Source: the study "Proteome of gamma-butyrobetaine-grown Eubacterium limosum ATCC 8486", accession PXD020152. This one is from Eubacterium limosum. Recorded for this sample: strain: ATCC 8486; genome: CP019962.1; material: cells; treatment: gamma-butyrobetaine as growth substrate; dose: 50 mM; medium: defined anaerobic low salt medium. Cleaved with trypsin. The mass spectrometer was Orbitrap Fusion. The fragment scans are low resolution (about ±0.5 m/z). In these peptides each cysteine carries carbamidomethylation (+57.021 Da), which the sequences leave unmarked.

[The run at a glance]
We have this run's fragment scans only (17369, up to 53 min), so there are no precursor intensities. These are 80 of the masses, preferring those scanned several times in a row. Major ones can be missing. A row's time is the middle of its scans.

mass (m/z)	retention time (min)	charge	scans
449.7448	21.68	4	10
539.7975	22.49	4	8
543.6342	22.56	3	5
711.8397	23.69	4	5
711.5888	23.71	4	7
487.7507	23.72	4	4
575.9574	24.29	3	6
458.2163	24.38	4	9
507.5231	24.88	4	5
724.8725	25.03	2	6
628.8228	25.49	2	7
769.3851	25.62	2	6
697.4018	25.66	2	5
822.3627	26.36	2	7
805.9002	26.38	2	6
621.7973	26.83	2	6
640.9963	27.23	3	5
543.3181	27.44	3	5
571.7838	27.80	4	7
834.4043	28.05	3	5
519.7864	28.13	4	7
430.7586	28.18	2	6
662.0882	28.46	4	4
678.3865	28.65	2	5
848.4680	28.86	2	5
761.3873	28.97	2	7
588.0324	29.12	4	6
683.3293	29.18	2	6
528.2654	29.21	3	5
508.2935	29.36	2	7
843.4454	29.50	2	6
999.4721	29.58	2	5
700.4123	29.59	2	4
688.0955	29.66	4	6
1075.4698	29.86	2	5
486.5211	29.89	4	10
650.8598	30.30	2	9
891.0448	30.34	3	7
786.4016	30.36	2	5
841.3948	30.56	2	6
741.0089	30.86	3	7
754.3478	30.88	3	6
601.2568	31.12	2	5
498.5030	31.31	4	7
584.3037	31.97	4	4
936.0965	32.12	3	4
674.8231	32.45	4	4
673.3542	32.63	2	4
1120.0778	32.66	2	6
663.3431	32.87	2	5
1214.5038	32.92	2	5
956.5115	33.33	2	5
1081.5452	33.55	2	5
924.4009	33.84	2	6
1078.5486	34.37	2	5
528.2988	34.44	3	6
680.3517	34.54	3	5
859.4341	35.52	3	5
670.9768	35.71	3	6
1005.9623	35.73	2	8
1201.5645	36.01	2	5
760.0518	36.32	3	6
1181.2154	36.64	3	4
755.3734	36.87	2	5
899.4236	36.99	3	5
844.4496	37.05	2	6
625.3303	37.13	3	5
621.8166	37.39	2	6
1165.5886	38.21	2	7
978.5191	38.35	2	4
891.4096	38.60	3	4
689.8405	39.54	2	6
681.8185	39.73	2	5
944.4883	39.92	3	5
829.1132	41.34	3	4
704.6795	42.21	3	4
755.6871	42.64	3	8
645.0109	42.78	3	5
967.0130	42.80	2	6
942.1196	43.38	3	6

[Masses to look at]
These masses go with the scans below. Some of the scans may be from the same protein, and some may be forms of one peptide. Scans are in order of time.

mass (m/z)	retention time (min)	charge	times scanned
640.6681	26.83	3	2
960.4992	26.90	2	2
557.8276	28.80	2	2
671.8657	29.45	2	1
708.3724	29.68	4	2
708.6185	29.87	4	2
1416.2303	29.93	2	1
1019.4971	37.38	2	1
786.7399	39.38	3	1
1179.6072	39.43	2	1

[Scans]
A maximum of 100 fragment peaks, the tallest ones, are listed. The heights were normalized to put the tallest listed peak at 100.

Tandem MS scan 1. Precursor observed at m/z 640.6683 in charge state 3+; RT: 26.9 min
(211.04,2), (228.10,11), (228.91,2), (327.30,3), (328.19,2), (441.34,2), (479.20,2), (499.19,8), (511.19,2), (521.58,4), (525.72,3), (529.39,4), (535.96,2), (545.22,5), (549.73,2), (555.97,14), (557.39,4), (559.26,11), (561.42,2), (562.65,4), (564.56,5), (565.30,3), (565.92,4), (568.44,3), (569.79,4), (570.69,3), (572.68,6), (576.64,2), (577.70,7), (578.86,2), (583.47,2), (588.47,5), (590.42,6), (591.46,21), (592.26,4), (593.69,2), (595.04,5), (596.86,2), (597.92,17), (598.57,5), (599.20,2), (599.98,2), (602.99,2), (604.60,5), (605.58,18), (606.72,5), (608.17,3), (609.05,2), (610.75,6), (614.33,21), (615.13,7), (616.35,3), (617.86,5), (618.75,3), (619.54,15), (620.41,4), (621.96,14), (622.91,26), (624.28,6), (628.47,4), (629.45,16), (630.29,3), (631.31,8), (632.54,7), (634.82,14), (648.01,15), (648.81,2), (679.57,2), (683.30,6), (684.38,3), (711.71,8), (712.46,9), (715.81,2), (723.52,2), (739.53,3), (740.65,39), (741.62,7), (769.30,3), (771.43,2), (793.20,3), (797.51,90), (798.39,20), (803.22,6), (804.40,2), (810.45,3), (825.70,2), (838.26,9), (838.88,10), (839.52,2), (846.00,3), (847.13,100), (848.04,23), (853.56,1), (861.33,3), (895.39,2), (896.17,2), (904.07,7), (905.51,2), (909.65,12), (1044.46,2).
Annotation:
m/z 847.13: y18^2
m/z 797.51: y17^2
m/z 740.65: y16^2
m/z 591.46: y12^2
m/z 648.01: y13^2
m/z 555.97: y11^2
m/z 634.82: p-H2O^3
m/z 228.10: b2
m/z 559.26: b12^2
m/z 499.19: y10^2
m/z 711.71: y15^2
m/z 904.07: y19^2
m/z 810.45: b9
m/z 327.30: b3
m/z 739.53: b8
m/z 441.34: b4
Candidates, best first: {"LNVNGGAIALGHPVGASGCR": 0.99}
Protein: Acetyl-CoA acetyltransferase (B2M23_01195, A0AAC9QRC8)

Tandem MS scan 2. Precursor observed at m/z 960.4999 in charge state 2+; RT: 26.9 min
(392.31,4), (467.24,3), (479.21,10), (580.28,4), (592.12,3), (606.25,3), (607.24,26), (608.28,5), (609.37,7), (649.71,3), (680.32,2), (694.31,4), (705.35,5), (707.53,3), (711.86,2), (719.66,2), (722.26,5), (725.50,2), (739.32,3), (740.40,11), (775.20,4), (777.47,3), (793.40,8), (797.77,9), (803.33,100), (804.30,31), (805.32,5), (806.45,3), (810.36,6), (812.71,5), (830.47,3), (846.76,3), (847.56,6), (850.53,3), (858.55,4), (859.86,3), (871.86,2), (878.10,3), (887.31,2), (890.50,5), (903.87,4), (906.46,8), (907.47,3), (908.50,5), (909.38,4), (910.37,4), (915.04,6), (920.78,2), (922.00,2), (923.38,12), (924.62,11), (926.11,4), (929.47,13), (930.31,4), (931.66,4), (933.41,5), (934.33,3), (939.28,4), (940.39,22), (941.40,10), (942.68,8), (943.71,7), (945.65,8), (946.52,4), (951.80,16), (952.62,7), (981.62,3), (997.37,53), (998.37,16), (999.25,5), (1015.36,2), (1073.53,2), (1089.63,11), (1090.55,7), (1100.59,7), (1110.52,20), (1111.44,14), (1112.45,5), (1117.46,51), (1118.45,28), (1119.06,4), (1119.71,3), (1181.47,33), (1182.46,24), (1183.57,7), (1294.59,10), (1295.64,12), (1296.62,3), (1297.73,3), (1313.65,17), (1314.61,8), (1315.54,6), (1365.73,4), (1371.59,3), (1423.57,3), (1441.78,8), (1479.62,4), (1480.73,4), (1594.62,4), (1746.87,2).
The same neutral mass as scan 1, in a different charge state and at about the same time. The peaks in common include scan 1's b8, b9, y16^2, y17^2 and y19^2.
Annotation:
m/z 803.33: y8
m/z 997.37: y10
m/z 1117.46: b12
m/z 1181.47: y12
m/z 804.30: y8 M+1
m/z 1118.45: b12 M+1
m/z 607.24: y6
m/z 1182.46: y12 M+1
m/z 940.39: y9
m/z 1110.52: y11
m/z 1313.65: b14
m/z 998.37: y10 M+1
m/z 1111.44: y11 M+1
m/z 1295.64: b14-H2O
m/z 923.38: b10 or y9-NH3
m/z 740.40: y16^2
m/z 1089.63: a12
m/z 479.21: y4
m/z 941.40: y9 M+1
m/z 1294.59: y13
m/z 797.77: y17^2
m/z 906.46: b10-NH3
m/z 1441.78: b16
m/z 1314.61: b14 M+1
m/z 609.37: b7-NH3
m/z 1100.59: b12-NH3
m/z 810.36: b9
m/z 722.26: b8-NH3
m/z 1480.73: y16 M+1
m/z 1479.62: y16
m/z 1365.73: y14
m/z 903.87: y19^2
m/z 739.32: b8
m/z 907.47: b10-NH3 M+1
Candidates, best first: {"LNVNGGAIALGHPVGASGCR": 0.99}
Protein: Acetyl-CoA acetyltransferase (B2M23_01195, A0AAC9QRC8)

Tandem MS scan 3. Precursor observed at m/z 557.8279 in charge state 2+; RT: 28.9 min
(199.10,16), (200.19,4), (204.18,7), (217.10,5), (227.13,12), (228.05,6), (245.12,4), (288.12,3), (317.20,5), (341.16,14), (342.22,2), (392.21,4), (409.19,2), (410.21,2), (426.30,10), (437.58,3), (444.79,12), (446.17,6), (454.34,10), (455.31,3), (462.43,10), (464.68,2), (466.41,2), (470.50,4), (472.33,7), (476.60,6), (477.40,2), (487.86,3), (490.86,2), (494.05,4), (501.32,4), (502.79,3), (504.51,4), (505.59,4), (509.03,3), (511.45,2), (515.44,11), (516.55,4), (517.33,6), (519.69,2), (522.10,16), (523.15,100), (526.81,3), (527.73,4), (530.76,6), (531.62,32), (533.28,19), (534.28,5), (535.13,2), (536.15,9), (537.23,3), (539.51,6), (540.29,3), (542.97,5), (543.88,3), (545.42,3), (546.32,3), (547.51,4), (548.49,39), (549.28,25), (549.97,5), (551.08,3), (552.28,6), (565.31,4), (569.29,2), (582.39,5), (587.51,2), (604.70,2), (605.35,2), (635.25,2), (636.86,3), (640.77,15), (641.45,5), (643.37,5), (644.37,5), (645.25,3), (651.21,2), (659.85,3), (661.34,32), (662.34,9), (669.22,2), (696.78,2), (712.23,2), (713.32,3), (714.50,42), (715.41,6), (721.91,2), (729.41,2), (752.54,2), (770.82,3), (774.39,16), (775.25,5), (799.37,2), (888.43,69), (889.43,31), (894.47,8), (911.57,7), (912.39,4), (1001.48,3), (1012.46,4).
Annotation:
m/z 888.43: y8
m/z 548.49: p-H2O^2
m/z 661.34: y6
m/z 889.43: y8 M+1
m/z 533.28: y5
m/z 774.39: y7
m/z 199.10: a2
m/z 341.16: b3
m/z 227.13: b2
m/z 444.79: y8^2
m/z 454.34: b4
m/z 426.30: a4
m/z 662.34: y6 M+1
m/z 894.47: b8-NH3
m/z 911.57: b8
m/z 204.18: y2
m/z 446.17: y4
m/z 317.20: y3
m/z 582.39: b5
m/z 643.37: y6-H2O
m/z 534.28: y5 M+1
m/z 775.25: y7 M+1
m/z 565.31: b5-NH3
m/z 912.39: b8 M+1
m/z 1001.48: y9
m/z 455.31: b4 M+1
Candidates, best first: {"LLNIQSEIGK": 0.99}
Protein: Arginine deiminase (arcA, A0AAC9W1L8)

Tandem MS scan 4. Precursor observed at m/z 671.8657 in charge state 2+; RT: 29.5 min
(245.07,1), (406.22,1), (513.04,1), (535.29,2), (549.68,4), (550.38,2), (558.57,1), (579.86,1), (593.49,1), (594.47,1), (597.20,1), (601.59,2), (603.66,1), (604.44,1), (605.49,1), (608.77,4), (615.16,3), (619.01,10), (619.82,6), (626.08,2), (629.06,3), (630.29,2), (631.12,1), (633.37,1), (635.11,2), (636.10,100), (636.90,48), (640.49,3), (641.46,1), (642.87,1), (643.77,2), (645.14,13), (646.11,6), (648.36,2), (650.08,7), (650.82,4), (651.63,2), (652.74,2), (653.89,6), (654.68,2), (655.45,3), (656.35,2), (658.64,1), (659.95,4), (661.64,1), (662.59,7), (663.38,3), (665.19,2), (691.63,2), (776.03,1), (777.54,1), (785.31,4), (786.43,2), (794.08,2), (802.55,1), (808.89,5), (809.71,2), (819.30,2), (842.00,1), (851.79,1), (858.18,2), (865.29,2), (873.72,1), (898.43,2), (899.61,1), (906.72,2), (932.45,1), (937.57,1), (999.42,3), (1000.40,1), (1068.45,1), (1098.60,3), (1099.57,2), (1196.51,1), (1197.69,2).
Annotation:
m/z 785.31: y6
m/z 549.68: y9^2
m/z 999.42: y8
m/z 1098.60: y9
m/z 535.29: y4
m/z 898.43: y7
m/z 786.43: y6 M+1
m/z 1099.57: y9 M+1
m/z 899.61: y7 M+1
m/z 1000.40: y8 M+1
Candidates, best first: {"IMVTLLHEMQK": 0.90}
Protein: Acetyl-CoA acetyltransferase (B2M23_01195, A0AAC9QRC8)

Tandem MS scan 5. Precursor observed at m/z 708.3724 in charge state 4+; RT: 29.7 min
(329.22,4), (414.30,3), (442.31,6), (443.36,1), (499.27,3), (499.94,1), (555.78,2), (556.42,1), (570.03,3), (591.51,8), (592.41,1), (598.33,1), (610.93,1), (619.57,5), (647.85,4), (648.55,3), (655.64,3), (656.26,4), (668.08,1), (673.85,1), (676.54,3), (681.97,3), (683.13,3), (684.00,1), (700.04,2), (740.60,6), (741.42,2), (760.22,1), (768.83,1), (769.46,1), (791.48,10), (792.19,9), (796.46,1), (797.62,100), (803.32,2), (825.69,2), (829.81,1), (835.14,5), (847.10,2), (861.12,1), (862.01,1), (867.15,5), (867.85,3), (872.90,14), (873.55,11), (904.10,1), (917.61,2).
Against scan 1, this peptide measures about 910.48 Da heavier. The peaks in common include that scan's y10^2, y12^2, y13^2, y16^2 and y17^2.
Annotation:
m/z 797.62: y17^2
m/z 872.90: y26^3
m/z 791.48: y24-H2O^3 or y24-NH3^3
m/z 591.51: y12^2
m/z 740.60: y16^2
m/z 442.31: b4
m/z 619.57: b11^2
m/z 647.85: y13^2
m/z 329.22: b3
m/z 414.30: a4
m/z 570.03: b10^2
m/z 676.54: b12^2
m/z 499.27: y10^2
m/z 825.69: b16^2
m/z 443.36: b4 M+1
Candidates, best first: {"TLNIPEDKLNVNGGAIALGHPVGASGCR": 0.99}
Protein: Acetyl-CoA acetyltransferase (B2M23_01195, A0AAC9QRC8)

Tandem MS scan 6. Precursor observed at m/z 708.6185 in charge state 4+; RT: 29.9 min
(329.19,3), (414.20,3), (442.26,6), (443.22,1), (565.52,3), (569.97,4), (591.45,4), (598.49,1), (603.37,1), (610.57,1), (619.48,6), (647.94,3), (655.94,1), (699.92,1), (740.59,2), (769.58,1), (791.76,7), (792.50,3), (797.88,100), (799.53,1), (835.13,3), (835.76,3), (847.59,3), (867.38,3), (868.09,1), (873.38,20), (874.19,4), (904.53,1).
Relative to scan 5, this peptide measures about 0.98 Da heavier. Recurring here: that scan's b3, b4, b10^2, b11^2, y12^2, y13^2, y17^2 and y26^3.
Annotation:
m/z 797.88: y17^2
m/z 873.38: y26^3
m/z 442.26: b4
m/z 619.48: b11^2
m/z 591.45: y12^2
m/z 569.97: b10^2
m/z 647.94: y13^2
m/z 565.52: y18^3
m/z 329.19: b3
m/z 847.59: y18^2
m/z 443.22: b4 M+1
Candidates, best first: {"TLNIPEDKLNVN[Deamidated]GGAIALGHPVGASGCR": 0.85}
Protein: Acetyl-CoA acetyltransferase (B2M23_01195, A0AAC9QRC8)

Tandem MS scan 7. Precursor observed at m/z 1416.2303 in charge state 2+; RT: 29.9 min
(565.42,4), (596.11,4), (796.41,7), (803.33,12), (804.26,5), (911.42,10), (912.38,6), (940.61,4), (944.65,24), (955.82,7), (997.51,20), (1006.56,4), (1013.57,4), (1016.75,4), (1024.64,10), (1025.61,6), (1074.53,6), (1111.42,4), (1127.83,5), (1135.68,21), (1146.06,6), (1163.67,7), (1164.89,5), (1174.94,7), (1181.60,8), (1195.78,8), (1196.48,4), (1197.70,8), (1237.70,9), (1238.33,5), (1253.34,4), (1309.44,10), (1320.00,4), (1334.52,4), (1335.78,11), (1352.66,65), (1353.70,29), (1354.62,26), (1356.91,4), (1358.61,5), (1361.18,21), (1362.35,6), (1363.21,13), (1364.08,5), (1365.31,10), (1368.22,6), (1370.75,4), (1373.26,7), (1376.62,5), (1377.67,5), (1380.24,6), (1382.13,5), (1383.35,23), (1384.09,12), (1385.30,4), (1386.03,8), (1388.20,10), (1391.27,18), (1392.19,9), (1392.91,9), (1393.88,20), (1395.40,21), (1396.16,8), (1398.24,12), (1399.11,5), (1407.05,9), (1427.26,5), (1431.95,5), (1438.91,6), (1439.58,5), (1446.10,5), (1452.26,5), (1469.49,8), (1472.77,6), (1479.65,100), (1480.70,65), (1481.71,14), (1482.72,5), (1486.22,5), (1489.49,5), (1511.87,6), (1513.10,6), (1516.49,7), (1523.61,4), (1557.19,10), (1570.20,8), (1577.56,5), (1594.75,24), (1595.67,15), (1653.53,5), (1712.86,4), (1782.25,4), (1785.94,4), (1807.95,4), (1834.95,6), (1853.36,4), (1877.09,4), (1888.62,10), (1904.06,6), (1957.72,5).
Compared with scan 2, this peptide measures about 911.46 Da heavier. The peaks in common include scan 2's y8, y10, y12 and y16.
Annotation:
m/z 1479.65: y16
m/z 1480.70: y16 M+1
m/z 1352.66: b12
m/z 1353.70: b12 M+1
m/z 1594.75: y17
m/z 997.51: y10
m/z 1595.67: y17 M+1
m/z 803.33: y8
m/z 1335.78: b12-NH3
m/z 911.42: b8
m/z 1309.44: y26^2
m/z 1024.64: b9
m/z 1237.70: b11
m/z 1407.05: p-H2O^2
m/z 1181.60: y12
m/z 1025.61: b9 M+1
m/z 912.38: b8 M+1
m/z 1834.95: b18
m/z 804.26: y8 M+1
m/z 1006.56: b9-H2O
m/z 1807.95: y19
Candidates, best first: {"TLNIPEDKLNVN[Deamidated]GGAIALGHPVGASGCR": 0.90}
Protein: Acetyl-CoA acetyltransferase (B2M23_01195, A0AAC9QRC8)

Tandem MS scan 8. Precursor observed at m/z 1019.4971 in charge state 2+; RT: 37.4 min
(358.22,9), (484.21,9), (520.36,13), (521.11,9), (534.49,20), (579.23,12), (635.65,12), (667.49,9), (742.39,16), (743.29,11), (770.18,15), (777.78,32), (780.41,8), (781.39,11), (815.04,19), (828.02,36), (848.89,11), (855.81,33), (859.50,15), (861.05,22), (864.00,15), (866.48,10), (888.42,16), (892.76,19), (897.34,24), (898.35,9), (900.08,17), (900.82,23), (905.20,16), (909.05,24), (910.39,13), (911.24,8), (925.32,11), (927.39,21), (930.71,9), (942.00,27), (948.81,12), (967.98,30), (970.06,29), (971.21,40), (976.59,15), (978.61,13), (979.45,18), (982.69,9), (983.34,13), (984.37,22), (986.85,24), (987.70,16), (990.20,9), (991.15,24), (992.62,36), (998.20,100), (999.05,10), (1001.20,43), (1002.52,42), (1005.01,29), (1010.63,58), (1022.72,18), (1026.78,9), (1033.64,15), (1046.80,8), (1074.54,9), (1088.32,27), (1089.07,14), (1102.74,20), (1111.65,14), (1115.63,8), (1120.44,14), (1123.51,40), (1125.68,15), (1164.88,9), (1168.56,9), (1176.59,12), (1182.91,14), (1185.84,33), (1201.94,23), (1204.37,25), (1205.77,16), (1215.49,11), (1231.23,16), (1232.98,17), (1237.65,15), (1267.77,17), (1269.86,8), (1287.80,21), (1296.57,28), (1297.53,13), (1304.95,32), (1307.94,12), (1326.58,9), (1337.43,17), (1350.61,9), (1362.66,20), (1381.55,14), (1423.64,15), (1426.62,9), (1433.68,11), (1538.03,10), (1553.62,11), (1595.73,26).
Annotation:
m/z 998.20: y8
m/z 1010.63: p-H2O^2
m/z 1123.51: b11-H2O
m/z 1296.57: y11
m/z 1595.73: y14
m/z 897.34: y7
m/z 927.39: b9
m/z 742.39: b7
m/z 1111.65: y9
m/z 1297.53: y11 M+1
m/z 910.39: b9-NH3
m/z 781.39: b8-H2O
m/z 999.05: y8 M+1
m/z 898.35: y7 M+1
m/z 911.24: b9-NH3 M+1
Candidates, best first: {"IAEEGLEGQLTAELMDYR": 0.90}
Protein: Cyclopropane-fatty-acyl-phospholipid synthase (PTZ04_13855, A0ABT5URN2)

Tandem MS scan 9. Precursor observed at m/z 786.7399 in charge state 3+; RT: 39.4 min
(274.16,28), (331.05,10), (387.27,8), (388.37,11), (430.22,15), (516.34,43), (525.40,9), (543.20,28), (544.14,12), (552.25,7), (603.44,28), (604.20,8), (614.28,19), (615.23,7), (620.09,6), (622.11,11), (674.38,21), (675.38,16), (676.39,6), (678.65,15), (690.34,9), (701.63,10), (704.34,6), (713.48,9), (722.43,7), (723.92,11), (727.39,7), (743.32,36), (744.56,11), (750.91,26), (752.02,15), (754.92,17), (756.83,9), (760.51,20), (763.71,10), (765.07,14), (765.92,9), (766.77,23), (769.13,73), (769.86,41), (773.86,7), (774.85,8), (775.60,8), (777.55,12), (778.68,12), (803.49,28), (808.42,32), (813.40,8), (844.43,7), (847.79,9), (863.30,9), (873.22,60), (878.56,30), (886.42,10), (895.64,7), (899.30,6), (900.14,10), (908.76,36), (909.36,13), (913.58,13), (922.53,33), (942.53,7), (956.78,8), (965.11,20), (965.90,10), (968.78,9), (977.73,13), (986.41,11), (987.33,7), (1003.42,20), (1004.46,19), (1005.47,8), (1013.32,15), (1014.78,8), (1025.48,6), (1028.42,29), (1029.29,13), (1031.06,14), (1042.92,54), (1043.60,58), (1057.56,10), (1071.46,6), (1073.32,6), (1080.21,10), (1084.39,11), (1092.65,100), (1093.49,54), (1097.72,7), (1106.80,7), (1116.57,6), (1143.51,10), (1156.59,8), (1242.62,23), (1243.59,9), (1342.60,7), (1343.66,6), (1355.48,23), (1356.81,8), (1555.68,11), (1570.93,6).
Annotation:
m/z 1092.65: b21^2
m/z 873.22: y16^2
m/z 1042.92: b20^2
m/z 516.34: y4
m/z 743.32: b7
m/z 908.76: y17^2
m/z 808.42: y15^2
m/z 878.56: b17^2
m/z 1028.42: b10
m/z 543.20: b5
m/z 603.44: y5
m/z 274.16: y2
m/z 803.49: y7
m/z 750.91: y14^2
m/z 1242.62: b12
m/z 1355.48: b13
m/z 674.38: y6
m/z 965.11: y18^2
m/z 1003.42: y9
m/z 614.28: b6
m/z 430.22: b4
m/z 678.65: b13^2
m/z 1029.29: b10 M+1
m/z 977.73: b19-H2O^2
m/z 778.68: b15^2
m/z 544.14: b5 M+1
m/z 986.41: b19^2 or y9-NH3
m/z 1555.68: b15
m/z 622.11: b12^2
m/z 331.05: b3
m/z 1143.51: b11
m/z 1243.59: b12 M+1
m/z 1014.78: y19^2
m/z 387.27: y3
m/z 615.23: b6 M+1
m/z 1116.57: y10
Candidates, best first: {"SNEVLAEN[Deamidated]GIDVISIEASELVR": 0.98}
Protein: Arginine deiminase (arcA, A0AAC9W1L8)

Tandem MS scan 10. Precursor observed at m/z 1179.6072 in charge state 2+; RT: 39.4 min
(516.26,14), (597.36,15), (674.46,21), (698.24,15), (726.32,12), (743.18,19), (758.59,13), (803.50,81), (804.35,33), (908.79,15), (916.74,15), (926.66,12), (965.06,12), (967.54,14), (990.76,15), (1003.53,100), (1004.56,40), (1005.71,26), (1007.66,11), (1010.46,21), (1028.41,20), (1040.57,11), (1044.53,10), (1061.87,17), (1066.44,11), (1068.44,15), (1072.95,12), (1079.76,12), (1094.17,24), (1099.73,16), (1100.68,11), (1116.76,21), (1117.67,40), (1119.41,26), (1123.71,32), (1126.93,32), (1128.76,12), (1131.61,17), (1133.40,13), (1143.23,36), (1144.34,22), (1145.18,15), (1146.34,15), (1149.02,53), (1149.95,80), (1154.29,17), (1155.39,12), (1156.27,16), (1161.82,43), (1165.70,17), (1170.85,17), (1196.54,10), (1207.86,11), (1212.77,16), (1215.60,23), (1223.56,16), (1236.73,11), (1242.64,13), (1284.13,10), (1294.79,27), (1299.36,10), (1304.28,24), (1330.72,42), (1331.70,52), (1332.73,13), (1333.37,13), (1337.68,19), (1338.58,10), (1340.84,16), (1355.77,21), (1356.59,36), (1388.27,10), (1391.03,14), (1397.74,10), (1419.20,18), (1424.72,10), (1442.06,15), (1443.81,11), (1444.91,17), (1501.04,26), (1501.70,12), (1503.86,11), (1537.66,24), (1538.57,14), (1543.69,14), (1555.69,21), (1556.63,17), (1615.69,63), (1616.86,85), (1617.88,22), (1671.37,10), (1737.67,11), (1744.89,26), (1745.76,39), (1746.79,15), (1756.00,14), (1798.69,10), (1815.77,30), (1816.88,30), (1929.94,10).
Same neutral mass as scan 9, at another charge and at about the same time. The peaks in common include that scan's b13, b15, y4, y6, y7, y9, y10 and y18^2.
Annotation:
m/z 1003.53: y9
m/z 803.50: y7
m/z 1615.69: y15
m/z 1330.72: y12
m/z 1004.56: y9 M+1
m/z 804.35: y7 M+1
m/z 1815.77: y17
m/z 1816.88: y17 M+1
m/z 1744.89: y16
m/z 1215.60: y11
m/z 1355.77: b13
m/z 674.46: y6
m/z 1555.69: b15
m/z 1010.46: b10-H2O
m/z 1116.76: y10
m/z 1028.41: b10
m/z 1337.68: b13-H2O
m/z 743.18: b7
m/z 1556.63: b15 M+1
m/z 1170.85: p-H2O^2
m/z 916.74: y8
m/z 597.36: b6-NH3
m/z 1756.00: b17
m/z 516.26: y4
m/z 1242.64: b12
m/z 965.06: y18^2
m/z 726.32: b7-NH3
m/z 1443.81: y13
m/z 1338.58: b13-H2O M+1
m/z 1424.72: b14-H2O
Candidates, best first: {"SNEVLAEN[Deamidated]GIDVISIEASELVR": 0.95}
Protein: Arginine deiminase (arcA, A0AAC9W1L8)

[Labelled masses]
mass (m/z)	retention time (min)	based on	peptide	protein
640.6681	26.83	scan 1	LNVNGGAIALGHPVGASGCR	Acetyl-CoA acetyltransferase (A0AAC9QRC8)
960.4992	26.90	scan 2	LNVNGGAIALGHPVGASGCR	Acetyl-CoA acetyltransferase (A0AAC9QRC8)
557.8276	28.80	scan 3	LLNIQSEIGK	arcA
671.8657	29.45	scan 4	IMVTLLHEMQK	Acetyl-CoA acetyltransferase (A0AAC9QRC8)
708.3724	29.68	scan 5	TLNIPEDKLNVNGGAIALGHPVGASGCR	Acetyl-CoA acetyltransferase (A0AAC9QRC8)
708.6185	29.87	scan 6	TLNIPEDKLNVN[Deamidated]GGAIALGHPVGASGCR	Acetyl-CoA acetyltransferase (A0AAC9QRC8)
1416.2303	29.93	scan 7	TLNIPEDKLNVN[Deamidated]GGAIALGHPVGASGCR	Acetyl-CoA acetyltransferase (A0AAC9QRC8)
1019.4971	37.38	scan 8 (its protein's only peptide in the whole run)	IAEEGLEGQLTAELMDYR	Cyclopropane-fatty-acyl-phospholipid synthase (A0ABT5URN2) (rests on one peptide)
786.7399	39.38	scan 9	SNEVLAEN[Deamidated]GIDVISIEASELVR	arcA
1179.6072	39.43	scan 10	SNEVLAEN[Deamidated]GIDVISIEASELVR	arcA

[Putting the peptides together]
- Scans 1, 2, 4, 5, 6 and 7: 3 peptides of Acetyl-CoA acetyltransferase (B2M23_01195, A0AAC9QRC8). These scans cover residues 330-368 of its 393 residues.
- Scans 3, 9 and 10: 2 peptides of Arginine deiminase (arcA, A0AAC9W1L8). These scans cover residues 5-14 and 372-393 of its 411 residues.